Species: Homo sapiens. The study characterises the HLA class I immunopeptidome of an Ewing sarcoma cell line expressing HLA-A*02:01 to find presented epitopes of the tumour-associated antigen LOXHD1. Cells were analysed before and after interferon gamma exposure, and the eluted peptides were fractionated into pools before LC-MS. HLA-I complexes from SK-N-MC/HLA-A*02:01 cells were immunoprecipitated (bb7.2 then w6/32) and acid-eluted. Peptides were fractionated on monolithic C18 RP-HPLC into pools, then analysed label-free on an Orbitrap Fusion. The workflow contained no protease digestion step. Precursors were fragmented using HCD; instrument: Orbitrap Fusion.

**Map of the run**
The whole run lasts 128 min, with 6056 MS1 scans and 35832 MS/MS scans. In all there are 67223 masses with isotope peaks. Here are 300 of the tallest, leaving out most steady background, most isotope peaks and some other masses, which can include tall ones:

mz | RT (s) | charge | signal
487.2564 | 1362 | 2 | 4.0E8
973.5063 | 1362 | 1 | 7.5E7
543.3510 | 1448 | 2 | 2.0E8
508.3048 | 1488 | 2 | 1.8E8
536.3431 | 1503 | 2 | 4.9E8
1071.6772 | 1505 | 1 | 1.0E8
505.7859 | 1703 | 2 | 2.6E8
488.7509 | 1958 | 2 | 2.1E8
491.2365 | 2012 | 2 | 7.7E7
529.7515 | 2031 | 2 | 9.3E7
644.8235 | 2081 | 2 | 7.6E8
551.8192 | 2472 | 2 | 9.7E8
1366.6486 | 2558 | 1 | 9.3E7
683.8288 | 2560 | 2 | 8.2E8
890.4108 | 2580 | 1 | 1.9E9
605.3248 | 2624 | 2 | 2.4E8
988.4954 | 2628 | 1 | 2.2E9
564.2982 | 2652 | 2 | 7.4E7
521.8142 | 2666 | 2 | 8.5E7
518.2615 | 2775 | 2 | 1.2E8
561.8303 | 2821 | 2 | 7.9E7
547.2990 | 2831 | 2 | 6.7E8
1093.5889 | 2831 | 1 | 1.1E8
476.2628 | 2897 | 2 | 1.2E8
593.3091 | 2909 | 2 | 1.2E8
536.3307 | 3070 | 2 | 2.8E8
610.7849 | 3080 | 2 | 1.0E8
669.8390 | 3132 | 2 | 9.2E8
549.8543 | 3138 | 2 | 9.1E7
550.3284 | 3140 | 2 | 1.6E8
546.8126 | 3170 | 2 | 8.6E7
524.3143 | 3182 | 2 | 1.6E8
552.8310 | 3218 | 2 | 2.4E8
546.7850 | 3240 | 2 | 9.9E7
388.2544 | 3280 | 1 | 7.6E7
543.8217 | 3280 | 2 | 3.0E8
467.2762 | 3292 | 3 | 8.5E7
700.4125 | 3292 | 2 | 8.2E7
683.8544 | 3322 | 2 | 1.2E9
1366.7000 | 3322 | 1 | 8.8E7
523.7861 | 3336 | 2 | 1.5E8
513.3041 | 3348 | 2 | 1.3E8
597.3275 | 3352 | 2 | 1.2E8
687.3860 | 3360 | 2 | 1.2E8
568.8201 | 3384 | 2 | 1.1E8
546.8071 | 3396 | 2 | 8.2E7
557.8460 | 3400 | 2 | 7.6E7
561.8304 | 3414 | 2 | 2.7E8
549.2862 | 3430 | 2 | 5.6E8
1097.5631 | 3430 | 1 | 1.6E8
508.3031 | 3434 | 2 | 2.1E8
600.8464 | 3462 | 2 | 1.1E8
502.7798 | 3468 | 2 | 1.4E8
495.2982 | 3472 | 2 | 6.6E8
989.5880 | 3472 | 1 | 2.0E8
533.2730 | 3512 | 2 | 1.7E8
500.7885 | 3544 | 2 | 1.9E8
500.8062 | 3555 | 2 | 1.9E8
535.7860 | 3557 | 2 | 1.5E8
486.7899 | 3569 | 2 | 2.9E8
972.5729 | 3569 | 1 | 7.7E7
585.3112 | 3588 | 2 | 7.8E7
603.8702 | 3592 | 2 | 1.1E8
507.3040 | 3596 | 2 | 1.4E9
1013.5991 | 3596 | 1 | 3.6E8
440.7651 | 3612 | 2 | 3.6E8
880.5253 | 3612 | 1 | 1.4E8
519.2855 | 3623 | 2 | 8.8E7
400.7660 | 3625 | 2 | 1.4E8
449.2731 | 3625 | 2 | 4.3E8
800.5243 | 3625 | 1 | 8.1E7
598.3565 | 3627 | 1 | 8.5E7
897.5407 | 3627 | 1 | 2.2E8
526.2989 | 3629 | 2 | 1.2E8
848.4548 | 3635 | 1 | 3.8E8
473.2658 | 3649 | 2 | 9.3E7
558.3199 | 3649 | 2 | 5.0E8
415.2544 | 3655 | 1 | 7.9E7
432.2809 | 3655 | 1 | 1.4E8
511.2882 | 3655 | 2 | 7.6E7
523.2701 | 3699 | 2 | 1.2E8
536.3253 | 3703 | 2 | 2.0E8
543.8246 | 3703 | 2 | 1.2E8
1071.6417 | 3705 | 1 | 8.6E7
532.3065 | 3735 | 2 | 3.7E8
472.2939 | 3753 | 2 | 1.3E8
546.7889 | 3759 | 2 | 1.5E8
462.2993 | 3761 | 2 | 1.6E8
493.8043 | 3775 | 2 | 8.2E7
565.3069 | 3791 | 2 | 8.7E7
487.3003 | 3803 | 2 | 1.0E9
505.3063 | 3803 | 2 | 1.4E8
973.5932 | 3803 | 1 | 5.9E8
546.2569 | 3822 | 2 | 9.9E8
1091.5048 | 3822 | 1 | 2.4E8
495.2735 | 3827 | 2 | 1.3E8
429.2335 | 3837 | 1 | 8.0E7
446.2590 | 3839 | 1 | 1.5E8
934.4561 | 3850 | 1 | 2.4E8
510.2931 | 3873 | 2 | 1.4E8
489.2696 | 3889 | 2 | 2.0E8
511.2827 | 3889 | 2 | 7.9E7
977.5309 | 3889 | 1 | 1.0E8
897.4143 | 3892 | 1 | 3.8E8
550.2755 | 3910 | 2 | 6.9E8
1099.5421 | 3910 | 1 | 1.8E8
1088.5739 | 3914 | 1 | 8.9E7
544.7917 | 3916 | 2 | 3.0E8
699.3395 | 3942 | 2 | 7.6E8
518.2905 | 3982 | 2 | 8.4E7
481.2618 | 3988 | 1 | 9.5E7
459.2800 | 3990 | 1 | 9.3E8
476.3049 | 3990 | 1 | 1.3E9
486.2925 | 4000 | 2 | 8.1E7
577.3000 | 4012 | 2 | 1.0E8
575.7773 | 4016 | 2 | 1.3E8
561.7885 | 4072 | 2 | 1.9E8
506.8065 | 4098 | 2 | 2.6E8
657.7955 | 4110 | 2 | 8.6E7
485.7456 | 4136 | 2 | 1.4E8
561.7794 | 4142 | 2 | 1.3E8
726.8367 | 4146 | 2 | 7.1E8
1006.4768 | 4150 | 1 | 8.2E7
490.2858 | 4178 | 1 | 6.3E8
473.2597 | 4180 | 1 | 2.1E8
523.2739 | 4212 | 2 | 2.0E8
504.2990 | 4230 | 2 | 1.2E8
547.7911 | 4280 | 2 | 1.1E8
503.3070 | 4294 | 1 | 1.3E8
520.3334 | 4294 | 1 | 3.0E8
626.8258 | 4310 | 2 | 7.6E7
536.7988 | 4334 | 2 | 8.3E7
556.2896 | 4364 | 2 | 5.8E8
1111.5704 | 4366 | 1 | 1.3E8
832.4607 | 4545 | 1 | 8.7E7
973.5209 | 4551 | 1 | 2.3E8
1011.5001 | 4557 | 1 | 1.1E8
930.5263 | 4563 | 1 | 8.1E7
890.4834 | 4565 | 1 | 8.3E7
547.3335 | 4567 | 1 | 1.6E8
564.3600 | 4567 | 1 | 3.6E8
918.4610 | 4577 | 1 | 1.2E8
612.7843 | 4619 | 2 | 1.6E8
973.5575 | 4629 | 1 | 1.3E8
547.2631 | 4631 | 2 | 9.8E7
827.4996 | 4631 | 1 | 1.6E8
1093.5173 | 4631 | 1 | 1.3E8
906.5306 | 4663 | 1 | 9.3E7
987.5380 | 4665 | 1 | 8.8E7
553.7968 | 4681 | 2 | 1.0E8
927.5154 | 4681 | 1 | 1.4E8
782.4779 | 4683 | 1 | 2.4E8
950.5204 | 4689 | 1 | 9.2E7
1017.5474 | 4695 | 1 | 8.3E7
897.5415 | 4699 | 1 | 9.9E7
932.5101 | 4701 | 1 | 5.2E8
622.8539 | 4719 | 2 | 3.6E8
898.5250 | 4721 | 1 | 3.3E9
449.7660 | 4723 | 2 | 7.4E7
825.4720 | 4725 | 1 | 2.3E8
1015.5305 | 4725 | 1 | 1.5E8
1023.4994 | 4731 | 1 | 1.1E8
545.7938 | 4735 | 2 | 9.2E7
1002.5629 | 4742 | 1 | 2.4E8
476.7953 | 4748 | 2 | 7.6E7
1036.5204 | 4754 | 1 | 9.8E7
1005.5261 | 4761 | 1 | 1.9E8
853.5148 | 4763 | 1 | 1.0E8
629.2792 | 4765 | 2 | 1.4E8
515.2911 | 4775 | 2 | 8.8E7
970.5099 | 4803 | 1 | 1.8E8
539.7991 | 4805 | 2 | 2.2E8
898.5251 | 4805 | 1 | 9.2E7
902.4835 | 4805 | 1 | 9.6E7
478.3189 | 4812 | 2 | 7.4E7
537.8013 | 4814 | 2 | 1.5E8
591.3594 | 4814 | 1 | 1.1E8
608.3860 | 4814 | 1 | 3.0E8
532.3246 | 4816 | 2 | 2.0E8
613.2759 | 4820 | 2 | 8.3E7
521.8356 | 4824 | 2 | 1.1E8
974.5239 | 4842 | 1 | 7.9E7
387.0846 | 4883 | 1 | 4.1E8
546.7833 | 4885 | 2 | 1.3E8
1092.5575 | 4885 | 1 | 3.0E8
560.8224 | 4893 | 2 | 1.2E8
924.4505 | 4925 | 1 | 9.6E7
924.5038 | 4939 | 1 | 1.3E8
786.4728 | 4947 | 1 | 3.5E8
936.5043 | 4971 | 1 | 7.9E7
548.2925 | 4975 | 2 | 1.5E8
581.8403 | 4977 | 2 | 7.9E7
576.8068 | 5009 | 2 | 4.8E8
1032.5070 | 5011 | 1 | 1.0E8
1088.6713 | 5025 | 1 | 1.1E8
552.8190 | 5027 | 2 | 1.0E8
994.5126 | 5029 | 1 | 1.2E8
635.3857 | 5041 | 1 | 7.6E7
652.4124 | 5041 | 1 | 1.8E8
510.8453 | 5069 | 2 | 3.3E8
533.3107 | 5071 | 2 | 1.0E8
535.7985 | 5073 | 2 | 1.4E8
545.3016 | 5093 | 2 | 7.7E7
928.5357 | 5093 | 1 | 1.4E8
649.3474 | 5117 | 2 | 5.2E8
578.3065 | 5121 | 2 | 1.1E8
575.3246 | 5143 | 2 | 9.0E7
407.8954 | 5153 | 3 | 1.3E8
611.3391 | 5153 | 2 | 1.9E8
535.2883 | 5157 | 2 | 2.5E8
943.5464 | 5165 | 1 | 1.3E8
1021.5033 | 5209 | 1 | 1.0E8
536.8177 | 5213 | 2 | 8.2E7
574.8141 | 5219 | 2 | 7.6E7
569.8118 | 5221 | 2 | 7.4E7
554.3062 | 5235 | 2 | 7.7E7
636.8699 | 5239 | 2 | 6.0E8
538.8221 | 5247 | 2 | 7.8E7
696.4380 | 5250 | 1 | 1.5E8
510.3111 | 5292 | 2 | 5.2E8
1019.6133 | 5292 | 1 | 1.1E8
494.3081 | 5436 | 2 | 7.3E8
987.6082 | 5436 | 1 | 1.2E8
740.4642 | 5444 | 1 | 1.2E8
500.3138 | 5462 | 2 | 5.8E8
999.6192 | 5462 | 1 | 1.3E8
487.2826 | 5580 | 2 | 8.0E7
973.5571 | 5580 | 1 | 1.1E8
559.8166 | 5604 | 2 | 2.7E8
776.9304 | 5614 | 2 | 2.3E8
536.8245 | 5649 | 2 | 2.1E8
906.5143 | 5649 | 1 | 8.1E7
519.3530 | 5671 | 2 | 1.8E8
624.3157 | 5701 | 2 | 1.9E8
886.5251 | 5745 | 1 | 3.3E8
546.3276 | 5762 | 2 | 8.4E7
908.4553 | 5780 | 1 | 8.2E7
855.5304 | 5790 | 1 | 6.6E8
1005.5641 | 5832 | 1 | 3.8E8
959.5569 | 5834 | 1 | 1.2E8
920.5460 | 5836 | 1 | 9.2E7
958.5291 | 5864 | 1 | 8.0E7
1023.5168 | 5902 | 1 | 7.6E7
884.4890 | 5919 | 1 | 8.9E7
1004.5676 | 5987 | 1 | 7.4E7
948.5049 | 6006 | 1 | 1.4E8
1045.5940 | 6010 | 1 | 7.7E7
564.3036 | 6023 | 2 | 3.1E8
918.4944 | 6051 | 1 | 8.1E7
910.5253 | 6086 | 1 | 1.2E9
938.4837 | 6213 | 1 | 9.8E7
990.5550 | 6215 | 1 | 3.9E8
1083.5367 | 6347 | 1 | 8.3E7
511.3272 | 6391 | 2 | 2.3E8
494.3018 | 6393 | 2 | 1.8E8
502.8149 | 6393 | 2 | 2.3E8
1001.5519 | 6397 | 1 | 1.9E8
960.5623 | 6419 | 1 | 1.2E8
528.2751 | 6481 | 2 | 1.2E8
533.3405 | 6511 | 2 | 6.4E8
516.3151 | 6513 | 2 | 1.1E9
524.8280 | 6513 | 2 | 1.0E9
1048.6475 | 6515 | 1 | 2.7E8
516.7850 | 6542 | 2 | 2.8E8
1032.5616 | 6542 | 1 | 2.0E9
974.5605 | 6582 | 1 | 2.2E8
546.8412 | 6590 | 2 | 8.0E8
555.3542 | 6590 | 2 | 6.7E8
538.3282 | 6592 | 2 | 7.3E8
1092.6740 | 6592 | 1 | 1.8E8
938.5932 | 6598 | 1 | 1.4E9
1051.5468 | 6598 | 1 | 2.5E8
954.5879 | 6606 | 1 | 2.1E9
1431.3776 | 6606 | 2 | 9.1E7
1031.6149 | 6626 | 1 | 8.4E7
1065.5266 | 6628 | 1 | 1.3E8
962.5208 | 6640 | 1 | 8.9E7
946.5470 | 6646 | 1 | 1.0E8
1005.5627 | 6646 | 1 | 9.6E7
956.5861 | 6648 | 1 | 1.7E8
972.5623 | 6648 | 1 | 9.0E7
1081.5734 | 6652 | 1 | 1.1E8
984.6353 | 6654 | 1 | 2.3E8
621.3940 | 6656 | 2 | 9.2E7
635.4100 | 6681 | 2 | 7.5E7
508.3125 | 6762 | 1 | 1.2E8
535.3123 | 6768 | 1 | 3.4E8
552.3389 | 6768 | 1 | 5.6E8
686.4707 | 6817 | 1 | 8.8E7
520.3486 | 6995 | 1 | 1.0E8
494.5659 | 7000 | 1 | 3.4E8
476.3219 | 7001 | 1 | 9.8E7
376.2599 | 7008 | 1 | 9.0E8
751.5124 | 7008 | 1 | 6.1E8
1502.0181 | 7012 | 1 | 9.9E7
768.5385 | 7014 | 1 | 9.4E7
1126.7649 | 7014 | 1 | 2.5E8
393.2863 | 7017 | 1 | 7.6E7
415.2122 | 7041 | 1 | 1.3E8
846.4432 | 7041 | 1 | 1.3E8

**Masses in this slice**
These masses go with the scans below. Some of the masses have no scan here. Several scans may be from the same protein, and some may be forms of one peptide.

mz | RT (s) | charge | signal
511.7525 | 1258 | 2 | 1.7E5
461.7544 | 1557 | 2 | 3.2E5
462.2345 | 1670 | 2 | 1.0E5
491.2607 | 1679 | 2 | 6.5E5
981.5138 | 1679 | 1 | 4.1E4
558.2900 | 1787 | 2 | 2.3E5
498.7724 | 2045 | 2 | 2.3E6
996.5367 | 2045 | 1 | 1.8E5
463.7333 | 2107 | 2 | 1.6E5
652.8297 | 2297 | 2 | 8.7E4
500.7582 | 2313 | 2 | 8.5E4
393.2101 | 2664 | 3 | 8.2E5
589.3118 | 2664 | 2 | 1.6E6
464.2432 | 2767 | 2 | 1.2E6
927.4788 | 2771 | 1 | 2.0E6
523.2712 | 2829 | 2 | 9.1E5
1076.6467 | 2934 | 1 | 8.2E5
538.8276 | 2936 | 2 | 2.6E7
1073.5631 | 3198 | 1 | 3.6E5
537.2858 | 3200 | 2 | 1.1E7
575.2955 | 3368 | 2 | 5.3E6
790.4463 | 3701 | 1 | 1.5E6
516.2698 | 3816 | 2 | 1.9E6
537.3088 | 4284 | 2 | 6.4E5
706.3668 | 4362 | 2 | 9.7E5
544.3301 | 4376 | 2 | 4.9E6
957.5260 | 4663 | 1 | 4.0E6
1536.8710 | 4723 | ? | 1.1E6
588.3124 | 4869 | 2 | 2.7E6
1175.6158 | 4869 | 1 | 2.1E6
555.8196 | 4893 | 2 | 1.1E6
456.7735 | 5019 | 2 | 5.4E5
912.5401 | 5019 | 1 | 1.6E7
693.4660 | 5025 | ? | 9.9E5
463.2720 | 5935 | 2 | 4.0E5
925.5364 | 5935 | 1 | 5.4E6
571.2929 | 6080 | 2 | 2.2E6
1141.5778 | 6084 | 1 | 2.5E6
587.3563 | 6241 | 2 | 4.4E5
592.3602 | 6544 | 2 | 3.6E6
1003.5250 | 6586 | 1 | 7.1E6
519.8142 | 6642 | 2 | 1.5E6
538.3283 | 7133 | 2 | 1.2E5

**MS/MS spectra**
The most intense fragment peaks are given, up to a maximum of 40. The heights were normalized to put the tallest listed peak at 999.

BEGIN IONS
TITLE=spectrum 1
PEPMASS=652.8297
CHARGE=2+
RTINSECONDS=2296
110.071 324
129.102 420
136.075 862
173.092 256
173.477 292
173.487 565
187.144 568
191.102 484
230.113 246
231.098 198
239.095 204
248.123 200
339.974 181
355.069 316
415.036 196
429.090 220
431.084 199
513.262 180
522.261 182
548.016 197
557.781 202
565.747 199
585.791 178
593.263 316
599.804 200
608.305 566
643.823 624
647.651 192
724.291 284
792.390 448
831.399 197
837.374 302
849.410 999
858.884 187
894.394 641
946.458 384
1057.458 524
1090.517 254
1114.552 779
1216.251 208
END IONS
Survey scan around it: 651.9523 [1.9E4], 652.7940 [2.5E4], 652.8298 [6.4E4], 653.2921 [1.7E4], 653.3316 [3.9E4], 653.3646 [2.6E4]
Rank 1: TLYREEGPPATA (confidence 0.99)
Source protein: Protocadherin-16 (DCHS1, Q96JQ0)
Fragment ions: b7 = 849.410, imm. Y = 136.075, b10 = 1114.552, precursor-H2O²⁺ = 643.823, a2 = 187.144, b11²⁺ = 608.305, y2 = 191.102, b6 = 792.390, b8 = 946.458, y2-H2O = 173.092, y10 = 1090.517, b10²⁺ = 557.781, b7-H2O = 831.399, b9²⁺ = 522.261, y6 = 513.262

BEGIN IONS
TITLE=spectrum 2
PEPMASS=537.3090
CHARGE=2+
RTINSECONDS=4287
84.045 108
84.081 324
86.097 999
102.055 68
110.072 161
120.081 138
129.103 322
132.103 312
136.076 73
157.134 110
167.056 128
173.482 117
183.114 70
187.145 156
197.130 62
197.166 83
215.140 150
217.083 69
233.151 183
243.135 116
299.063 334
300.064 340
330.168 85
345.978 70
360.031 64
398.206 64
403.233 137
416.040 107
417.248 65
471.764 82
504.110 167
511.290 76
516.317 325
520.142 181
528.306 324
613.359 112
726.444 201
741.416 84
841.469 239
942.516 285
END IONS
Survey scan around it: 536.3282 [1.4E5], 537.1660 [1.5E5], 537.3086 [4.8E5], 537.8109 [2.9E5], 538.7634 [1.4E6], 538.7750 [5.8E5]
Rank 1: KILEEIDTL (confidence 0.80) or LTLVDALDTL (confidence 0.20)
More than one peptide fits the precursor and some of the fragments.
Source protein: BAG family molecular chaperone regulator 1 (BAG1, Q99933), if the peptide is right
Fragment ions, taking the likeliest candidate: imm. L/I = 86.097, precursor-H2O²⁺ = 528.306, imm. K-NH3 = 84.081, y1 = 132.103, b8 = 942.516, b7 = 841.469, b6 = 726.444, y2 = 233.151, y2-H2O = 215.140, int(LE) = 243.135, b5 = 613.359, imm. E-H2O = 84.045, y3-H2O = 330.168, b8²⁺ = 471.764, int(DT) = 217.083, imm. E = 102.055

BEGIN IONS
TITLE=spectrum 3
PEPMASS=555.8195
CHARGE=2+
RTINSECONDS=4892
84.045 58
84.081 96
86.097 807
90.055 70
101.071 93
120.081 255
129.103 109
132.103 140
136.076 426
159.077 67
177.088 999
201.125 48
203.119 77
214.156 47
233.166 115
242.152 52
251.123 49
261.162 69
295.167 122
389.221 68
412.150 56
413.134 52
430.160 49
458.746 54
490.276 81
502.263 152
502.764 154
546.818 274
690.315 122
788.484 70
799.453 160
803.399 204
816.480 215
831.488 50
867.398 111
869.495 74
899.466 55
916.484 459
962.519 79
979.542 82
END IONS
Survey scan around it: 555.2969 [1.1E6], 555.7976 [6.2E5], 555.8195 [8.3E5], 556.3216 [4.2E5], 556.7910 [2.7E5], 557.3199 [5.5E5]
Rank 1: QLFRSLAYI (confidence 0.95)
Source protein: Glycogen synthase kinase-3 alpha (GSK3A, P49840) (or a close relative)
Fragment ions: imm. L/I = 86.097, imm. Y = 136.076, precursor-H2O²⁺ = 546.818, imm. F = 120.081, b7 = 816.480, b7-NH3 = 799.453, y1 = 132.103, y2 = 295.167, int(LF-CO) = 233.166, a1 = 101.071, b8 = 979.542, b8²⁺ = 490.276, b8-NH3 = 962.519, y7 = 869.495, a7 = 788.484, int(LF) = 261.162, b3 = 389.221, imm. Q-NH3 = 84.045, b2 = 242.152, int(SL) = 201.125, a2 = 214.156

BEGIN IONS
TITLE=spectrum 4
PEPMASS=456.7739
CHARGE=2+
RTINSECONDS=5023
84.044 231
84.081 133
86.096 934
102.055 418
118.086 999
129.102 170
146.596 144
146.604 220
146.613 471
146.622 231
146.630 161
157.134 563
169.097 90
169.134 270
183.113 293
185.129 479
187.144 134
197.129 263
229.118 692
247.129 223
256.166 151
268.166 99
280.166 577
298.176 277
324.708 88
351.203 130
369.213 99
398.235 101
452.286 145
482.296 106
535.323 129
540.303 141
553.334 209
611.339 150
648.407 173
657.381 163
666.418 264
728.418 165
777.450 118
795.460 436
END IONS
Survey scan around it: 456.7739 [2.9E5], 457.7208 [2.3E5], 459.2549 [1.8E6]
Rank 1: ALAPVTIEV (confidence 0.99)
Source protein: Protocadherin-16 (DCHS1, Q96JQ0)
Fragment ions: y1 = 118.086, imm. L/I = 86.096, y2-H2O = 229.118, int(PVT-H2O) = 280.166, a2 = 157.134, b2 = 185.129, b8 = 795.460, imm. E = 102.055, int(PVT) = 298.176, int(PV-CO) = 169.134, b7 = 666.418, int(PV) = 197.129, imm. E-H2O = 84.044, y2 = 247.129, b6 = 553.334, b7-H2O = 648.407, y7 = 728.418, y6 = 657.381, b3 = 256.166, b5 = 452.286, int(PVTIE) = 540.303, b6-H2O = 535.323, b8-H2O = 777.450, int(APV) = 268.166, int(APVT) = 369.213, int(AP) = 169.097

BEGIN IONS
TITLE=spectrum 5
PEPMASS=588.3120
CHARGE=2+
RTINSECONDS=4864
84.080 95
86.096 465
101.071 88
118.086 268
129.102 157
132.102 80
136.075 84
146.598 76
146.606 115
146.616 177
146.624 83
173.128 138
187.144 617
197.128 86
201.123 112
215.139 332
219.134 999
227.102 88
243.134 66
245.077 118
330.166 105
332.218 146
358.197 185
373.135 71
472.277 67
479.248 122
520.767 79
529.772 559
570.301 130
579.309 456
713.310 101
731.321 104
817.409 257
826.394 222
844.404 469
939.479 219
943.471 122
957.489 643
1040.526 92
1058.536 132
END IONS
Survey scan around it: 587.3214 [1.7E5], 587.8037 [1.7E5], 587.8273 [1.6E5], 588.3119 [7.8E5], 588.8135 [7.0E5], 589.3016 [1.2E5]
Rank 1: TLDEQSGLLTV (confidence 0.99)
Source protein: Protocadherin-16 (DCHS1, Q96JQ0)
Fragment ions: y2 = 219.134, b9 = 957.489, a2 = 187.144, b8 = 844.404, imm. L/I = 86.096, precursor-H2O²⁺ = 579.309, b2 = 215.139, y1 = 118.086, b8-H2O = 826.394, b9-H2O = 939.479, y3 = 332.218, b10 = 1058.536, y9-H2O = 943.471, int(DE) = 245.077, y2-H2O = 201.123, b3 = 330.166, b7 = 731.321, b7-H2O = 713.310, b10-H2O = 1040.526, imm. Q = 101.071, b2-H2O = 197.128, int(DEQ) = 373.135

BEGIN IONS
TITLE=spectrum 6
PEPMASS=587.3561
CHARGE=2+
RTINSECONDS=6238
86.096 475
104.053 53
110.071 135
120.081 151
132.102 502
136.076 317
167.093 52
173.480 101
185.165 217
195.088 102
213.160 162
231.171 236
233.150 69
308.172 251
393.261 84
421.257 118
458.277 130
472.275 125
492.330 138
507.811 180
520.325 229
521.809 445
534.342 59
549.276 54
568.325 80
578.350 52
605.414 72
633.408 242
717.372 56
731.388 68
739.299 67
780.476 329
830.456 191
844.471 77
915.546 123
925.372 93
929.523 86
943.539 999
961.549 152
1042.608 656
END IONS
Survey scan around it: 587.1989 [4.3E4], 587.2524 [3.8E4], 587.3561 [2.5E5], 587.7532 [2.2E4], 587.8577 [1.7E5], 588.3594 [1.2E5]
Rank 1: VLLGHIFYVL (confidence 0.99)
Source protein: MAU2 chromatid cohesion factor homolog (MAU2, Q9Y6X3)
Fragment ions: b8 = 943.539, b9 = 1042.608, y1 = 132.102, imm. L/I = 86.096, b9²⁺ = 521.809, b7 = 780.476, imm. Y = 136.076, int(LGH) = 308.172, b6 = 633.408, y2 = 231.171, b5 = 520.325, a2 = 185.165, b2 = 213.160, y8 = 961.549, imm. F = 120.081, a5 = 492.330, imm. H = 110.071, b8²⁺ = 472.275, a8 = 915.546, int(LLGH) = 421.257, int(GH) = 195.088, a6 = 605.414, precursor-H2O²⁺ = 578.350, int(GH-CO) = 167.093

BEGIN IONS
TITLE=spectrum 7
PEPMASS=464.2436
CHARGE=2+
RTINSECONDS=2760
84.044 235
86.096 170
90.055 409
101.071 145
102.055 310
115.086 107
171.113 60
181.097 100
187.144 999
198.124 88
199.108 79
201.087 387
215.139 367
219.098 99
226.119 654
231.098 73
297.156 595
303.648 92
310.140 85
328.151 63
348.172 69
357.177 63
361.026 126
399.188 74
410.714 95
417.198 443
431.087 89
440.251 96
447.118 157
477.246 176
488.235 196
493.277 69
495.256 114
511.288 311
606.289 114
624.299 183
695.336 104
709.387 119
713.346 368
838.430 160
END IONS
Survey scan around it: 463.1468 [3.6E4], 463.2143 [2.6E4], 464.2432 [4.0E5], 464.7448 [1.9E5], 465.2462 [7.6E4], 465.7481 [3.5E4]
Rank 1: TLPQAPTEA (confidence 0.99)
Source protein: Y-box-binding protein 3 (YBX3, P16989)
Fragment ions: a2 = 187.144, int(PQ) = 226.119, int(PQA) = 297.156, y4 = 417.198, y1 = 90.055, y2-H2O = 201.087, y7 = 713.346, b2 = 215.139, b5 = 511.288, imm. E = 102.055, imm. E-H2O = 84.044, y5 = 488.235, int(PQAPTE) = 624.299, imm. L/I = 86.096, b8 = 838.430, imm. Q = 101.071, b7 = 709.387, int(PQAPT) = 495.256, y7-H2O = 695.336, int(PT-H2O) = 181.097, y2 = 219.098, b4 = 440.251, int(PQ-CO) = 198.124, int(PTE-H2O) = 310.140, int(PT) = 199.108, y4-H2O = 399.188, int(TE) = 231.098, b5-H2O = 493.277, int(PTE) = 328.151, int(PT-CO) = 171.113

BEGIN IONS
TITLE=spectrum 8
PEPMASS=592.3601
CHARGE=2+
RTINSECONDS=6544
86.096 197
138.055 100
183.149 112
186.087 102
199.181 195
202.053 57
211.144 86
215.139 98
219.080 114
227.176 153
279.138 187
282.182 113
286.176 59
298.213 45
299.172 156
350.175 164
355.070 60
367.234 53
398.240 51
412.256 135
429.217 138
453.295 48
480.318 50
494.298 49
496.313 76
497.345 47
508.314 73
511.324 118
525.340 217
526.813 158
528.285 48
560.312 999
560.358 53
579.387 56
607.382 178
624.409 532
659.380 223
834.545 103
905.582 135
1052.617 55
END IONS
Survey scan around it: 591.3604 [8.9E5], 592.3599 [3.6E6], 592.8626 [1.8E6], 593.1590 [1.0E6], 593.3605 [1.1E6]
Rank 1: LLANIVPIAM(ox)L (confidence 0.99)
Source protein: NADH-ubiquinone oxidoreductase chain 4L (MT-ND4L, P03901)
Fragment ions: y5 = 560.312, b6 = 624.409, y6 = 659.380, b5 = 525.340, imm. L/I = 86.096, a2 = 199.181, y2 = 279.138, b6-NH3 = 607.382, y3 = 350.175, int(LAN) = 299.172, b2 = 227.176, int(PIAM(ox)) = 429.217, b9 = 905.582, b4 = 412.256, int(AM(ox)) = 219.080, int(PIA) = 282.182, int(PI-CO) = 183.149, b8 = 834.545, int(AN) = 186.087, y2-CH4SO = 215.139, int(PI) = 211.144, y5-CH4SO = 496.313, b5-NH3 = 508.314, y3-CH4SO = 286.176, b10 = 1052.617, precursor-CH4SO²⁺ = 560.358, int(ANIV) = 398.240, a5 = 497.345, b3 = 298.213

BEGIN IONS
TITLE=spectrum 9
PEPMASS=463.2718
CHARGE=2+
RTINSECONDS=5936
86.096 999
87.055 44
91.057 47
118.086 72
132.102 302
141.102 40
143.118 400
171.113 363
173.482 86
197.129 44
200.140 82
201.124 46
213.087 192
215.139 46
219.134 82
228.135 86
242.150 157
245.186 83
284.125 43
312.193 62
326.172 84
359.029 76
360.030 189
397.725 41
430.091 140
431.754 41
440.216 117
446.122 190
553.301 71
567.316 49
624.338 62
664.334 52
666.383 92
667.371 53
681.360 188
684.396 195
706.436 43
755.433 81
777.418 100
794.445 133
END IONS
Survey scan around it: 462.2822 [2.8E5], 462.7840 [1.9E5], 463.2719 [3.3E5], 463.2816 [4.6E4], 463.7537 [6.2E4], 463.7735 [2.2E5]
Rank 1: GLAPDLNLL (confidence 0.90)
Source protein: Protocadherin-16 (DCHS1, Q96JQ0)
Fragment ions: imm. L/I = 86.096, a2 = 143.118, b2 = 171.113, y1 = 132.102, y6 = 684.396, int(PD) = 213.087, b7 = 681.360, b3 = 242.150, b8 = 794.445, int(PDLN) = 440.216, b8-NH3 = 777.418, y6-H2O = 666.383, int(LN) = 228.135, int(PDL) = 326.172, y2 = 245.186, int(LN-CO) = 200.140, y7 = 755.433, int(PDLNL) = 553.301, y6-NH3 = 667.371, b7-NH3 = 664.334, b6 = 567.316, imm. N = 87.055, int(APD) = 284.125

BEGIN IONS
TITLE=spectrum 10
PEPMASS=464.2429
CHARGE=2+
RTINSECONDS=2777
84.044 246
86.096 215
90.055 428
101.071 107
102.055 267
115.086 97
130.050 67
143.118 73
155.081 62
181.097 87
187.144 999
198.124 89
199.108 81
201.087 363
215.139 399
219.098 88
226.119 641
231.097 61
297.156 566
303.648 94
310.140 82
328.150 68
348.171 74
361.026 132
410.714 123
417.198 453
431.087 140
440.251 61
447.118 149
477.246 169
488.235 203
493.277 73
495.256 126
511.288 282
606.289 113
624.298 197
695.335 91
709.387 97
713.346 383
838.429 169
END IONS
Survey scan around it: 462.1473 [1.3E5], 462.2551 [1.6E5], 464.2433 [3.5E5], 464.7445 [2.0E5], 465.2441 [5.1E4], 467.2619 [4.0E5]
The same precursor as scan 7 and at about the same time. Recurring here: scan 7's b5, b7, b8, y1, y2, y4, y5 and y7.
Rank 1: TLPQAPTEA (confidence 0.99)
Source protein: Y-box-binding protein 3 (YBX3, P16989)
Fragment ions: a2 = 187.144, int(PQ) = 226.119, int(PQA) = 297.156, y4 = 417.198, y1 = 90.055, b2 = 215.139, y7 = 713.346, y2-H2O = 201.087, b5 = 511.288, imm. E = 102.055, imm. E-H2O = 84.044, imm. L/I = 86.096, y5 = 488.235, int(PQAPTE) = 624.298, b8 = 838.429, int(PQAPT) = 495.256, imm. Q = 101.071, b7 = 709.387, y7-H2O = 695.335, int(PQ-CO) = 198.124, y2 = 219.098, int(PT-H2O) = 181.097, int(PTE-H2O) = 310.140, int(PT) = 199.108, b5-H2O = 493.277, int(PTE) = 328.150, b4 = 440.251, int(TE) = 231.097

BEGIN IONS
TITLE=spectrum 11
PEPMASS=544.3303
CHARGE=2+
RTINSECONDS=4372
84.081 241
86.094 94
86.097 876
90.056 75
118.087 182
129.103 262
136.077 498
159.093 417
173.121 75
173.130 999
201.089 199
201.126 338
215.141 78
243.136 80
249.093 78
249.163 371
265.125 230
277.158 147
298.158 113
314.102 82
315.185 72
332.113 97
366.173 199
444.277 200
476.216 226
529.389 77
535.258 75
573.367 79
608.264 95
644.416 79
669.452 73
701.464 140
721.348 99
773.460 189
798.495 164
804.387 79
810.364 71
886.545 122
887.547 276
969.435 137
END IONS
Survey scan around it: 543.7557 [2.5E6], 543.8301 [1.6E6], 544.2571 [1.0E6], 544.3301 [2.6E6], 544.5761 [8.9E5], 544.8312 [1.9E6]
Rank 1: SLWKKLLEA (confidence 0.99)
Source protein: Spectrin alpha chain, non-erythrocytic 1 (SPTAN1, Q13813)
Fragment ions: a2 = 173.130, imm. L/I = 86.097, imm. W = 159.093, b2 = 201.126, y7 = 887.547, imm. K-NH3 = 84.081, y7²⁺ = 444.277, y2-H2O = 201.089, y6 = 701.464, int(LE) = 243.136, y5 = 573.367, int(LE-CO) = 215.141, y1 = 90.056, int(WK) = 315.185
Probable second peptide in the scan: YIDDTLTM(ox)V, 2+, precursor 543.76. Ions: y1 = 118.087, y2 = 265.125, b2 = 277.158, y3 = 366.173, b5 = 608.264, b6 = 721.348, y7 = 810.364, b8 = 969.435

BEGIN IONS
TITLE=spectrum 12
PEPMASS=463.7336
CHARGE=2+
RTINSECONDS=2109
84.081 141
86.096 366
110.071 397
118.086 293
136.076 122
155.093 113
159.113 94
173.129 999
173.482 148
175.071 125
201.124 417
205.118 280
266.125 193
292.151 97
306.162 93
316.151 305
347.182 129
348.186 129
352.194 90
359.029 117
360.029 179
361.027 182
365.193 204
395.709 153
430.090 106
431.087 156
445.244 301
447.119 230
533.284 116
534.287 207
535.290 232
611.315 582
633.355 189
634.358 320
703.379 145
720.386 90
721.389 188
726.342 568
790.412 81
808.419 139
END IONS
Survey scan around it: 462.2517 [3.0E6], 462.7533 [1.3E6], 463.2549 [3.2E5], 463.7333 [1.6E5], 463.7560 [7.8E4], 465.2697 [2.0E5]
Rank 1: TVDPTTGHV (confidence 0.90)
Source protein: Protocadherin-16 (DCHS1, Q96JQ0)
Fragment ions: a2 = 173.129, y6 = 611.315, y7 = 726.342, b2 = 201.124, imm. H = 110.071, b3 = 316.151, y1 = 118.086, y6²⁺ = 306.162

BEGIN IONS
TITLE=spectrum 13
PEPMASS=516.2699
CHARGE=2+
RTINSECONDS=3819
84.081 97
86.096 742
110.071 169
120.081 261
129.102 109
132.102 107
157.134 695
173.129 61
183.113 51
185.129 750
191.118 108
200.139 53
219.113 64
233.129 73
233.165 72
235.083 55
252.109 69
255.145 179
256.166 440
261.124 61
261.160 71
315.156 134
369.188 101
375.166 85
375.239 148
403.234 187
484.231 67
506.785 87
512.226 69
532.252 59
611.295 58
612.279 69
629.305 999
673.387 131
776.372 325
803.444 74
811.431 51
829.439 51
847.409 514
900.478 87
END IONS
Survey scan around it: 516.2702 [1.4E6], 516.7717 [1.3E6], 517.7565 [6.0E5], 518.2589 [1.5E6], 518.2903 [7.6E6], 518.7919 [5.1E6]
Rank 1: ALAFPYNHV (confidence 0.99)
Source protein: F-box/WD repeat-containing protein 8 (FBXW8, Q8N3Y1)
Fragment ions: y5 = 629.305, b2 = 185.129, imm. L/I = 86.096, a2 = 157.134, y7 = 847.409, b3 = 256.166, y6 = 776.372, imm. F = 120.081, b4 = 403.234, y2 = 255.145, imm. H = 110.071, a4 = 375.239, y5²⁺ = 315.156, int(AF-CO) = 191.118, y3 = 369.188, int(PYN) = 375.166, int(PY-CO) = 233.129, y5-NH3 = 612.279, int(NH) = 252.109, int(PYNH) = 512.226, int(AF) = 219.113, int(PY) = 261.124, y4 = 532.252

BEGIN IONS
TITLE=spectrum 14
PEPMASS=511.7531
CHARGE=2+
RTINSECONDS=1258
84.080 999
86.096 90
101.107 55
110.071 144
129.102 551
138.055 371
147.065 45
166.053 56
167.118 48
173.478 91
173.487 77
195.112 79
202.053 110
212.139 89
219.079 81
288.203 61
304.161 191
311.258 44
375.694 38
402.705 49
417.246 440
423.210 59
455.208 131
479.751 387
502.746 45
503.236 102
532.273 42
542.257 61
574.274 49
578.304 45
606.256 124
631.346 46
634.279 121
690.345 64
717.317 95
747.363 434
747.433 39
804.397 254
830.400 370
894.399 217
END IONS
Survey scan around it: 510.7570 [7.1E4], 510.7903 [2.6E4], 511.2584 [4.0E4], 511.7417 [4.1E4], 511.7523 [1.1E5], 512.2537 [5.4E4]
Rank 1: KM(ox)GSADERL (confidence 0.99)
Source protein: Protein diaphanous homolog 3 (DIAPH3, Q9NSV4)
Fragment ions: imm. K-NH3 = 84.080, y3 = 417.246, y7 = 747.363, precursor-CH4SO²⁺ = 479.751, y8-CH4SO = 830.400, y8 = 894.399, b6 = 606.256, precursor-NH3²⁺ = 503.236, imm. L/I = 86.096, b2-CH4SO = 212.139, y6 = 690.345, y2 = 288.203, b6-CH4SO = 542.257, a1 = 101.107, precursor-H2O²⁺ = 502.746, y4 = 532.273

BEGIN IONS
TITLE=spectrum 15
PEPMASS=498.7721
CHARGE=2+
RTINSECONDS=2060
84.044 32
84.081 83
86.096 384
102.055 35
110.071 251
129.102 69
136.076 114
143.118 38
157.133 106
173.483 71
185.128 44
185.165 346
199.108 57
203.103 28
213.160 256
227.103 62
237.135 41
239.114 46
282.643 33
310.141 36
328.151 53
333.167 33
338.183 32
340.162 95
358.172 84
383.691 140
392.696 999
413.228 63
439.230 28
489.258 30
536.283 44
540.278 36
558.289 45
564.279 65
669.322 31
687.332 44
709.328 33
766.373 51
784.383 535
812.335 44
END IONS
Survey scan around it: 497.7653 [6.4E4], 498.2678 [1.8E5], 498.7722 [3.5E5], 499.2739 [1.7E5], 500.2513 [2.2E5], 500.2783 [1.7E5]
Rank 1: VLPETVHTT (confidence 0.99)
Source protein: Exocyst complex component 6B (EXOC6B, Q9Y2D4)
Fragment ions: y7²⁺ = 392.696, y7 = 784.383, imm. L/I = 86.096, a2 = 185.165, b2 = 213.160, imm. H = 110.071, y7-H2O²⁺ = 383.691, y3-H2O = 340.162, y3 = 358.172, int(PETVH) = 564.279, int(PE) = 227.103, int(PE-CO) = 199.108, int(PET) = 328.151, y7-H2O = 766.373, int(HT) = 239.114, y5 = 558.289, y6 = 687.332, int(VH) = 237.135, y5-H2O = 540.278, int(PET-H2O) = 310.141, y1-H2O = 102.055, imm. E-H2O = 84.044, int(TVH) = 338.183, y6-H2O = 669.322, y2-H2O = 203.103, y4-H2O = 439.230

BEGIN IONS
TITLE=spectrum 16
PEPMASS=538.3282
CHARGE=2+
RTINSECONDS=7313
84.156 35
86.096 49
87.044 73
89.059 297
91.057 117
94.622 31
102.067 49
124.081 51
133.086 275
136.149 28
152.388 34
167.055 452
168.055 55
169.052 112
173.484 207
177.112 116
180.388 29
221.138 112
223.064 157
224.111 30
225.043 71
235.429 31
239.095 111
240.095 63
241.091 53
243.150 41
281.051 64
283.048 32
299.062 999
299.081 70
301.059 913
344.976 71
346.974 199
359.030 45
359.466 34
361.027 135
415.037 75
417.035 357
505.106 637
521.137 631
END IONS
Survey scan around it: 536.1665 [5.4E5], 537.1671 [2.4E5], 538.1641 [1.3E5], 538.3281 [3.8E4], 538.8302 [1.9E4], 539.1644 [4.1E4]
Rank 1: no reliable match

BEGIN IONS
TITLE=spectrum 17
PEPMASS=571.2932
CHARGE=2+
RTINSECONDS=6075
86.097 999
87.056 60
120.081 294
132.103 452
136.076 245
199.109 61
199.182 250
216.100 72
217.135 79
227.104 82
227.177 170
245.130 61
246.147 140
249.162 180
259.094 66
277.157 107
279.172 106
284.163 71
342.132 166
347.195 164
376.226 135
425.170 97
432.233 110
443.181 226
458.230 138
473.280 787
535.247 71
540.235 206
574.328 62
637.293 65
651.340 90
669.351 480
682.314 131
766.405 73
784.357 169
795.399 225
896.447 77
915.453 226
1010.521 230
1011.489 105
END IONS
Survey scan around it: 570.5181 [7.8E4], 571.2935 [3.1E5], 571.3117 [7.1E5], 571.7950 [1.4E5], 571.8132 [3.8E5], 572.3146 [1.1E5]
Rank 1: YLEEFITNI (confidence 0.99)
Source protein: Exocyst complex component 6B (EXOC6B, Q9Y2D4)
Fragment ions: imm. L/I = 86.097, y1 = 132.103, imm. F = 120.081, imm. Y = 136.076, b6 = 795.399, a2 = 249.162, y3 = 347.195, y2 = 246.147, b5 = 682.314, b2 = 277.157, b7 = 896.447, int(TN) = 216.100, b4 = 535.247, int(EE) = 259.094, imm. N = 87.056
Probable second peptide in the scan: LLPEDTPPFL, 2+, precursor 571.31. Ions: b2 = 227.177, y2 = 279.172, y3 = 376.226, y4 = 473.280, y5 = 574.328, b6 = 669.351, b7 = 766.405, y8 = 915.453, b9 = 1010.521

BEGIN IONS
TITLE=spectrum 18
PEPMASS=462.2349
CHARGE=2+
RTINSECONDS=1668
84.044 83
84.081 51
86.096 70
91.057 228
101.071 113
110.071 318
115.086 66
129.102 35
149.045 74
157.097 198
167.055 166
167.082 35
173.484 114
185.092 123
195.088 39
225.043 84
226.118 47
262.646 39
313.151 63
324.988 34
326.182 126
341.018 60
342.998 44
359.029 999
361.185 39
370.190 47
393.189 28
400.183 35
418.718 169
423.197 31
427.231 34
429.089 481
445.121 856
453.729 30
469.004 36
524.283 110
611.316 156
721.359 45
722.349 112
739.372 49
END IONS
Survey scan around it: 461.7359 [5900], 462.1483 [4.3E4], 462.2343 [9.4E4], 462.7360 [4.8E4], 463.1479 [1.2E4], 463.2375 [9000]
Rank 1: SPQSPTHGL (confidence 0.98)
Source protein: Protein fuzzy homolog (FUZ, Q9BT04)
Fragment ions: imm. H = 110.071, a2 = 157.097, y8²⁺ = 418.718, y6 = 611.316, y3 = 326.182, b2 = 185.092, imm. Q = 101.071, y7-NH3 = 722.349, y5 = 524.283, imm. Q-NH3 = 84.044, imm. L/I = 86.096, b3 = 313.151, y7 = 739.372, y7²⁺ = 370.190, y7-H2O = 721.359, y7-H2O²⁺ = 361.185, y5²⁺ = 262.646, b4 = 400.183, b2-H2O = 167.082, y4 = 427.231, int(SPTH) = 423.197, int(PTHG) = 393.189

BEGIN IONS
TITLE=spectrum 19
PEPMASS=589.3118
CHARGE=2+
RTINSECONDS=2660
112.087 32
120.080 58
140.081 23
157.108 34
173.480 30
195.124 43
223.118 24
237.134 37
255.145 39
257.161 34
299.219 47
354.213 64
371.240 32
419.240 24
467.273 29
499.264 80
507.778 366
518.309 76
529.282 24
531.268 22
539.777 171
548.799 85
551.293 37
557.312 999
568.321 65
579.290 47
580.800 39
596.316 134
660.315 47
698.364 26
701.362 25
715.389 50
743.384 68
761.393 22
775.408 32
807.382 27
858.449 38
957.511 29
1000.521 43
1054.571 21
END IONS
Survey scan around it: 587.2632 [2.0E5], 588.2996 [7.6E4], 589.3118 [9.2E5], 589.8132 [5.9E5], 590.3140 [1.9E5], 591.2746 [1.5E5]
Rank 1: RM(ox)INEFPRV (confidence 0.99)
Source protein: Protocadherin-16 (DCHS1, Q96JQ0)
Fragment ions: precursor-CH4SO²⁺ = 557.312, b5-CH4SO = 596.316, y4 = 518.309, y6-H2O = 743.384, y3-NH3 = 354.213, imm. F = 120.080, b5 = 660.315, precursor-NH3²⁺ = 580.800, y2-NH3 = 257.161, imm. R-NH3 = 112.087, y3 = 371.240, b4-CH4SO = 467.273, y8-CH4SO = 957.511, b6 = 807.382, b4 = 531.268, y6 = 761.393

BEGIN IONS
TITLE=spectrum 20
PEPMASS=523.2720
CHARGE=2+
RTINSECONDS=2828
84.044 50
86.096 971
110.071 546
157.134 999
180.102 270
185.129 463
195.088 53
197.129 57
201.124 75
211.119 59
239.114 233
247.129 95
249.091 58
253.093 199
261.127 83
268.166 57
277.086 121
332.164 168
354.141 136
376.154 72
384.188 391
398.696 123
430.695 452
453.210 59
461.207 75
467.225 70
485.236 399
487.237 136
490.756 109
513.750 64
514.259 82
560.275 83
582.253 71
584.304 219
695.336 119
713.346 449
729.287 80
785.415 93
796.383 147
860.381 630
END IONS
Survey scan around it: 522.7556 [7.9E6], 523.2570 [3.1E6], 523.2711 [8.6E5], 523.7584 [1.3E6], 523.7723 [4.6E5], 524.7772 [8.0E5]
Rank 1: LM(ox)TLNTHSL (confidence 0.40)
Source protein: NADH-ubiquinone oxidoreductase chain 4L (MT-ND4L, P03901), if the peptide is right
Fragment ions: imm. L/I = 86.096, imm. H = 110.071, y7 = 785.415, b2 = 261.127, precursor-H2O²⁺ = 514.259, y2-H2O = 201.124, b2-CH4SO = 197.129

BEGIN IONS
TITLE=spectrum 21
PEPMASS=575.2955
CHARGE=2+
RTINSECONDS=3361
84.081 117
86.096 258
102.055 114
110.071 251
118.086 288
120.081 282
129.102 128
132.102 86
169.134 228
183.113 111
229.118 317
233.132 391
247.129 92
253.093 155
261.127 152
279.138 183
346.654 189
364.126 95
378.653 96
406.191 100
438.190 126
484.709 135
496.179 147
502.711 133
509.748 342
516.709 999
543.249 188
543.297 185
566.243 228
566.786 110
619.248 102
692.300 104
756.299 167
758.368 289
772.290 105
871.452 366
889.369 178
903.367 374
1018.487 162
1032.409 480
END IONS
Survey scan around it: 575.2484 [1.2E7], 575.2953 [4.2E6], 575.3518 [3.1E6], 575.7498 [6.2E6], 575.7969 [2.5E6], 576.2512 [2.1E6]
Rank 1: KLDETGNLM(ox)I (confidence 0.90)
Source protein: Spectrin alpha chain, non-erythrocytic 1 (SPTAN1, Q13813)
Fragment ions: b8 = 871.452, b9²⁺ = 509.748, b7 = 758.368, imm. L/I = 86.096, precursor-CH4SO²⁺ = 543.297, y2 = 279.138, b9 = 1018.487, imm. K-NH3 = 84.081, imm. E = 102.055, precursor-NH3²⁺ = 566.786, y1 = 132.102
Probable second peptide in the scan: M(ox)LNEHDFEV, 2+, precursor 575.25. Ions: y1 = 118.086, y2 = 247.129, b2 = 261.127, b6 = 756.299, y7 = 889.369, b7 = 903.367, b8 = 1032.409

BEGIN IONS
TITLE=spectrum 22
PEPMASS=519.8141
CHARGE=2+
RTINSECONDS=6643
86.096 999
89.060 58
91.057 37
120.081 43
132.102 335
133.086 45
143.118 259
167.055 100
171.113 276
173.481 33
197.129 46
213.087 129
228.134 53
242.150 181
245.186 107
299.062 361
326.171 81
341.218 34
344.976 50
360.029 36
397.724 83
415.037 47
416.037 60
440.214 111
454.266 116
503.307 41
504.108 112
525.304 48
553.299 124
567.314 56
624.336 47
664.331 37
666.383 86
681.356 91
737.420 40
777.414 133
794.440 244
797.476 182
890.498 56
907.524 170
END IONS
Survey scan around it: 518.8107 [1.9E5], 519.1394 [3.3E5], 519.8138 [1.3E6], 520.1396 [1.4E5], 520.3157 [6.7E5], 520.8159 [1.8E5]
Compared with scan 9, this peptide measures about 113.08 Da heavier. Shared peaks include scan 9's b2, b3, b6, b7, b8, y1 and y2. Moved by the same mass: scan 9's y6 to 797.476 (y7 here).
Rank 1: GLAPDLNLLL (confidence 0.99)
Source protein: Protocadherin-16 (DCHS1, Q96JQ0)
Fragment ions: imm. L/I = 86.096, y1 = 132.102, b2 = 171.113, a2 = 143.118, b8 = 794.440, y7 = 797.476, b3 = 242.150, b9 = 907.524, b8-NH3 = 777.414, int(PD) = 213.087, int(PDLNL) = 553.299, int(PDLN) = 440.214, y2 = 245.186, b7 = 681.356, int(PDLNLL) = 666.383, int(PDL) = 326.171, b9-NH3 = 890.498, b6 = 567.314, int(LN) = 228.134, b7-NH3 = 664.331, int(LNL) = 341.218

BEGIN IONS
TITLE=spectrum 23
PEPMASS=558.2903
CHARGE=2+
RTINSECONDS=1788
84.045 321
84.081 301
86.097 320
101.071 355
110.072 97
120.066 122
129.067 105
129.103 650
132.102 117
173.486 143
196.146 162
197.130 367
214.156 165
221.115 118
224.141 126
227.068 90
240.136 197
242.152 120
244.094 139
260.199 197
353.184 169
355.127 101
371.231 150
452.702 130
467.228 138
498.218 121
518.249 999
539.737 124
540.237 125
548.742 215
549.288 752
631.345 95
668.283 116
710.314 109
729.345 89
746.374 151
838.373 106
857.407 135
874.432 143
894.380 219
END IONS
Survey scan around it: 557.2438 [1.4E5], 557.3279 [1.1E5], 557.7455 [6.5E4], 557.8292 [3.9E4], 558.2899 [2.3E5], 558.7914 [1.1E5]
Rank 1: QLQDQDQKL (confidence 0.99)
Source protein: F-box only protein 28 (FBXO28, Q9NVF7)
Fragment ions: precursor-H2O²⁺ = 549.288, a1 = 101.071, imm. Q-NH3 = 84.045, imm. L/I = 86.097, imm. K-NH3 = 84.081, y2 = 260.199, b3-NH3 = 353.184, a2 = 214.156, y6 = 746.374, y3-NH3 = 371.231, y7 = 874.432, int(QD) = 244.094, b4-H2O = 467.228, y7-NH3 = 857.407, b2-H2O = 224.141, b2 = 242.152, y1 = 132.102, b6-H2O = 710.314, b7-H2O = 838.373, y5 = 631.345, y6-NH3 = 729.345

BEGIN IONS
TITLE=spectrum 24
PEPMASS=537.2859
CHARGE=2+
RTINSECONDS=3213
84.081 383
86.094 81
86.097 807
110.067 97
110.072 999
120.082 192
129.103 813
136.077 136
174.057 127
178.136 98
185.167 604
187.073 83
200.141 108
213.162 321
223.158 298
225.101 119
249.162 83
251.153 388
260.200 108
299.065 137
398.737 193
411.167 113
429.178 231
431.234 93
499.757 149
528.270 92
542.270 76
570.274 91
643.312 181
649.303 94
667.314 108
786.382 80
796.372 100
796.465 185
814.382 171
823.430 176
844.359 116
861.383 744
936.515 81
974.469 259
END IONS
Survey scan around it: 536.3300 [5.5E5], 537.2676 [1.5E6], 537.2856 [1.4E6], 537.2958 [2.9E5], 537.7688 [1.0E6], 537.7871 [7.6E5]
Rank 1: HLGEETFKL (confidence 0.99)
Source protein: Amyloid protein-binding protein 2 (APPBP2, Q92624)
Fragment ions: imm. H = 110.072, imm. L/I = 86.097, b2 = 251.153, imm. K-NH3 = 84.081, a2 = 223.158, imm. F = 120.082, y7 = 823.430, b7 = 814.382, b6 = 667.314, y2 = 260.200, b7-H2O = 796.372, b6-H2O = 649.303, y8 = 936.515, a7 = 786.382

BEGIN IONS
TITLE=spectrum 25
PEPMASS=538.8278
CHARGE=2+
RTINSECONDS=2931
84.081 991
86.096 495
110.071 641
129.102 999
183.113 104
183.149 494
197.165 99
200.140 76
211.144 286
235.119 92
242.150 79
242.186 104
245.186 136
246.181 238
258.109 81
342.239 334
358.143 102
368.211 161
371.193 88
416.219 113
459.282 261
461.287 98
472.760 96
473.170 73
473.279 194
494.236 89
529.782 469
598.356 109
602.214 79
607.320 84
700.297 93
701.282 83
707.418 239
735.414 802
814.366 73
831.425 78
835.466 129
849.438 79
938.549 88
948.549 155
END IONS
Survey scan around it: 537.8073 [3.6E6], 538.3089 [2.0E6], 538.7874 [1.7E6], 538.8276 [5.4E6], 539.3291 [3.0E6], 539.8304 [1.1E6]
Rank 1: KLQEVHPLL (confidence 0.99)
Source protein: MAU2 chromatid cohesion factor homolog (MAU2, Q9Y6X3)
Fragment ions: imm. K-NH3 = 84.081, b6 = 735.414, imm. H = 110.071, imm. L/I = 86.096, y3 = 342.239, a6 = 707.418, b8²⁺ = 473.279, b6²⁺ = 368.211, y8 = 948.549, y2 = 245.186, y7 = 835.466, b5 = 598.356, b2 = 242.186, y4-H2O = 461.287, int(QEVH) = 494.236, int(LQE) = 371.193

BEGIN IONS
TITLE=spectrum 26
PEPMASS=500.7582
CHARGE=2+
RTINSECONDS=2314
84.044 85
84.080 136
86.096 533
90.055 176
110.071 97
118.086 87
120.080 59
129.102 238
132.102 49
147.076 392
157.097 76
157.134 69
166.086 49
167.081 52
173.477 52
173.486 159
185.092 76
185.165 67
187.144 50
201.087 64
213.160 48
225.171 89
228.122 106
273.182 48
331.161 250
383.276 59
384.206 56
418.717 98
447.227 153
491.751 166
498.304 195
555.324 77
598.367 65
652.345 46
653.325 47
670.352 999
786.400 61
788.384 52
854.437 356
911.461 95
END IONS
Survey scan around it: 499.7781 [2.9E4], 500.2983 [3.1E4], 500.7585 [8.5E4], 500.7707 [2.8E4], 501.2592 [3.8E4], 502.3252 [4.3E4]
Rank 1: RILDGDPSGA (confidence 0.99)
Source protein: Protocadherin-16 (DCHS1, Q96JQ0)
Fragment ions: b6 = 670.352, imm. L/I = 86.096, y2 = 147.076, b8 = 854.437, y4 = 331.161, b4 = 498.304, y1 = 90.055, precursor-H2O²⁺ = 491.751, b9-H2O²⁺ = 447.227, b8-H2O²⁺ = 418.717, b9 = 911.461, b5 = 555.324, int(PS) = 185.092, int(PS-CO) = 157.097, b3 = 383.276, b7²⁺ = 384.206, int(PS-H2O) = 167.081, b6-NH3 = 653.325, b6-H2O = 652.345

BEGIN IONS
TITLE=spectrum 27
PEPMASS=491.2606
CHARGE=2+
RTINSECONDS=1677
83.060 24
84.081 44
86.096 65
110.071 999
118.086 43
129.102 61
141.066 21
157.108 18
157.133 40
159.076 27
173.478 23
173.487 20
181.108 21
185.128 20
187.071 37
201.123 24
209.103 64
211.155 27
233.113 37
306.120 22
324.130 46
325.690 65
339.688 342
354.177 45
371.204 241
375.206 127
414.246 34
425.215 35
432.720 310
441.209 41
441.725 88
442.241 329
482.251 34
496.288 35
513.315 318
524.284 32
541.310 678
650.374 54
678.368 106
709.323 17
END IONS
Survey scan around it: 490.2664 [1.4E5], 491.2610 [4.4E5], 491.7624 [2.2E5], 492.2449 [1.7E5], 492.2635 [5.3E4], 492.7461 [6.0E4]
Rank 1: RVDAVHADV (confidence 0.99)
Source protein: Condensin complex subunit 2 (NCAPH, Q15003)
Fragment ions: imm. H = 110.071, b5 = 541.310, b6²⁺ = 339.688, b4 = 442.241, a5 = 513.315, b8²⁺ = 432.720, b3 = 371.204, b7²⁺ = 375.206, b6 = 678.368, int(HA) = 209.103, a6 = 650.374, int(HAD) = 324.130, b3-NH3 = 354.177, y1 = 118.086, y4 = 441.209, y2 = 233.113, int(DA) = 187.071, b4-NH3 = 425.215, precursor-H2O²⁺ = 482.251, a4 = 414.246, b5-NH3 = 524.284, int(DA-CO) = 159.076, int(HA-CO) = 181.108

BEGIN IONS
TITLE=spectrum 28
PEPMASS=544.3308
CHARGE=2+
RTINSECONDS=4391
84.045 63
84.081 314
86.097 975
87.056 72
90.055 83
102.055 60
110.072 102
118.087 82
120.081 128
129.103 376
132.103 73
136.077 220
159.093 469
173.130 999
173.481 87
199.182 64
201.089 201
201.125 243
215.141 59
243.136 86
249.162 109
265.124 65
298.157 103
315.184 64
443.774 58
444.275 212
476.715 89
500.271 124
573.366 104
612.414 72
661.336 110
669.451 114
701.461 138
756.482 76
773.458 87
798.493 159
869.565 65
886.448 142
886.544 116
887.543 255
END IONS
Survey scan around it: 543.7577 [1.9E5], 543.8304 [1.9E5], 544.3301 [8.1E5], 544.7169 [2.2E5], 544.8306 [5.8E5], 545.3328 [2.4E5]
The same precursor as scan 11 and at about the same time. Shared peaks include that scan's b2, y1, y5, y6, y7 and y7²⁺.
Rank 1: SLWKKLLEA (confidence 0.99)
Source protein: Spectrin alpha chain, non-erythrocytic 1 (SPTAN1, Q13813)
Fragment ions: a2 = 173.130, imm. L/I = 86.097, imm. W = 159.093, imm. K-NH3 = 84.081, y7 = 887.543, b2 = 201.125, y7²⁺ = 444.275, y2-H2O = 201.089, y6 = 701.461, y5 = 573.366, int(LE) = 243.136, y1 = 90.055, b6 = 756.482, b7 = 869.565, int(WK) = 315.184, imm. E-H2O = 84.045, imm. E = 102.055, int(LE-CO) = 215.141

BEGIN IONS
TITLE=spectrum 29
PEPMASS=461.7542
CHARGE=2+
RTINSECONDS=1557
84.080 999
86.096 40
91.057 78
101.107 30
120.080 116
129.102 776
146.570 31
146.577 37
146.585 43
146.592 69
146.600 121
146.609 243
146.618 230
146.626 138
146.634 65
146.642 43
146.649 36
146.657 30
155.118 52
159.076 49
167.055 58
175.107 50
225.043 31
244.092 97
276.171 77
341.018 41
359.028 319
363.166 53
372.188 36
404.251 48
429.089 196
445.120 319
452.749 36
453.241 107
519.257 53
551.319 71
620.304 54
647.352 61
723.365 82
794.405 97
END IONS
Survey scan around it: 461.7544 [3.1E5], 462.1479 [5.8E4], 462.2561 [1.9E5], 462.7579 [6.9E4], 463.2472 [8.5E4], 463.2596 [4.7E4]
Rank 1: KAGDFKTGV (confidence 0.99)
Source protein: G-protein-signaling modulator 1 (GPSM1, Q86YR5)
Fragment ions: imm. K-NH3 = 84.080, imm. F = 120.080, precursor-NH3²⁺ = 453.241, y8 = 794.405, y7 = 723.365, y5 = 551.319, b6 = 647.352, b5 = 519.257, y2 = 175.107, y4 = 404.251, precursor-H2O²⁺ = 452.749, b4 = 372.188, a1 = 101.107

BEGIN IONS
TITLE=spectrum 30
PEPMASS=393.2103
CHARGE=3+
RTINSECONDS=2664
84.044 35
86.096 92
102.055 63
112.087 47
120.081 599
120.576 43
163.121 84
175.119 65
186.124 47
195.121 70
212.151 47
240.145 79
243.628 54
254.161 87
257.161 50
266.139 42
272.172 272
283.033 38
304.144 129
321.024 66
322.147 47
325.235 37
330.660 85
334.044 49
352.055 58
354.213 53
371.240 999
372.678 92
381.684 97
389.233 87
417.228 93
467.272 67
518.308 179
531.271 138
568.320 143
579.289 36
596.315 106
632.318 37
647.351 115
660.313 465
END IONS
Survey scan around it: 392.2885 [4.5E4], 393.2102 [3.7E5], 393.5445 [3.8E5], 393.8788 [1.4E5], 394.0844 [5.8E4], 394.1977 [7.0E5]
The same neutral mass as scan 19, in a different charge state and at about the same time. Shared peaks include scan 19's b4, b5, y3 and y4.
Rank 1: RM(ox)INEFPRV (confidence 0.99)
Source protein: Protocadherin-16 (DCHS1, Q96JQ0)
Fragment ions: y3 = 371.240, imm. F = 120.081, b5 = 660.313, y4 = 518.308, b4 = 531.271, b2 = 304.144, y5 = 647.351, b5-CH4SO = 596.315, b3 = 417.228, imm. L/I = 86.096, int(PR) = 254.161, a3 = 389.233, b5²⁺ = 330.660, b2-CH4SO = 240.145, b4-CH4SO = 467.272, imm. E = 102.055, y3-NH3 = 354.213, y2-NH3 = 257.161, b5-NH3²⁺ = 322.147, y3²⁺ = 186.124, imm. R-NH3 = 112.087, b4²⁺ = 266.139, a5 = 632.318, imm. E-H2O = 84.044

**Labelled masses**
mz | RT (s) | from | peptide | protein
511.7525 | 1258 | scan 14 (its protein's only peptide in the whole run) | KM(ox)GSADERL | DIAPH3 (rests on one peptide)
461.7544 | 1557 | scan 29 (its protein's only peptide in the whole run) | KAGDFKTGV | GPSM1 (rests on one peptide)
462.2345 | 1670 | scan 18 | SPQSPTHGL | FUZ
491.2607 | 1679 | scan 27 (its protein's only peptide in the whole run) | RVDAVHADV | NCAPH (rests on one peptide)
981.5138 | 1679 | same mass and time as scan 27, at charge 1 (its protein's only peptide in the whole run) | RVDAVHADV | NCAPH (rests on one peptide)
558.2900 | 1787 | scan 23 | QLQDQDQKL | FBXO28
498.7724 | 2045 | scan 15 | VLPETVHTT | EXOC6B
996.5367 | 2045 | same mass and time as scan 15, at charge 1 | VLPETVHTT | EXOC6B
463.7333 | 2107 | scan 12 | TVDPTTGHV | DCHS1
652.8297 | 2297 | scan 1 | TLYREEGPPATA | DCHS1
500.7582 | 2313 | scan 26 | RILDGDPSGA | DCHS1
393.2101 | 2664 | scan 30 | RM(ox)INEFPRV | DCHS1
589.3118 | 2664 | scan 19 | RM(ox)INEFPRV | DCHS1
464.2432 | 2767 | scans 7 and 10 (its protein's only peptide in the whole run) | TLPQAPTEA | YBX3 (rests on one peptide)
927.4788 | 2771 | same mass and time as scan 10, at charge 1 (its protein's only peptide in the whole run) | TLPQAPTEA | YBX3 (rests on one peptide)
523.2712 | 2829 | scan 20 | LM(ox)TLNTHSL (only a guess) | MT-ND4L, if the peptide is right
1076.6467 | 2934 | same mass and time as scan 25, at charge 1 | KLQEVHPLL | MAU2
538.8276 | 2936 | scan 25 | KLQEVHPLL | MAU2
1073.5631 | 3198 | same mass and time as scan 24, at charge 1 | HLGEETFKL | APPBP2
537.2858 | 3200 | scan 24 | HLGEETFKL | APPBP2
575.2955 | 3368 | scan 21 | KLDETGNLM(ox)I | SPTAN1
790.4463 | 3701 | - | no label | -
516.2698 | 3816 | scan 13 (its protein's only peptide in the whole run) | ALAFPYNHV | FBXW8 (rests on one peptide)
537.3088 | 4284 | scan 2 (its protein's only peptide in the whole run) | KILEEIDTL (uncertain) | BAG1, if the peptide is right (rests on one peptide)
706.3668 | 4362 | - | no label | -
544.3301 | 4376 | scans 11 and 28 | SLWKKLLEA | SPTAN1
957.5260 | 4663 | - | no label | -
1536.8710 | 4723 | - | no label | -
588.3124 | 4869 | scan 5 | TLDEQSGLLTV | DCHS1
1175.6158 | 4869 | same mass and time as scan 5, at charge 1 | TLDEQSGLLTV | DCHS1
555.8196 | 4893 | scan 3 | QLFRSLAYI | GSK3A (or a close relative)
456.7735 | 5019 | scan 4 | ALAPVTIEV | DCHS1
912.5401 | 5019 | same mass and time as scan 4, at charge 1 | ALAPVTIEV | DCHS1
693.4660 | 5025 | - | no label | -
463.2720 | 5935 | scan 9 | GLAPDLNLL | DCHS1
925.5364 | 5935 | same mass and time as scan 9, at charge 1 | GLAPDLNLL | DCHS1
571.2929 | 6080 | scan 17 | YLEEFITNI | EXOC6B
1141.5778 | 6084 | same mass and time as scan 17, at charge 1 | YLEEFITNI | EXOC6B
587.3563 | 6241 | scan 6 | VLLGHIFYVL | MAU2
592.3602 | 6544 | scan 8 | LLANIVPIAM(ox)L | MT-ND4L
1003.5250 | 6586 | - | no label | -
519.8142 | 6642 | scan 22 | GLAPDLNLLL | DCHS1
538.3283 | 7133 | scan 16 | no label | -

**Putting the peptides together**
- Scans 1, 4, 5, 9, 12, 19, 22, 26 and 30: 8 peptides of Protocadherin-16 (DCHS1, Q96JQ0). These scans cover residues 734-744, 942-950, 1788-1797, 2688-2696, 2928-2937, 3045-3053 and 3105-3116 of its 3298 residues.
- Scans 6 and 25: 2 peptides of MAU2 chromatid cohesion factor homolog (MAU2, Q9Y6X3). These scans cover residues 200-208 and 503-512 of its 613 residues.
- Scans 11, 21 and 28: 2 peptides of Spectrin alpha chain, non-erythrocytic 1 (SPTAN1, Q13813). These scans cover residues 101-110 and 658-666 of its 2472 residues.
- Scans 15 and 17: 2 peptides of Exocyst complex component 6B (EXOC6B, Q9Y2D4). These scans cover residues 572-580 and 583-591 of its 811 residues.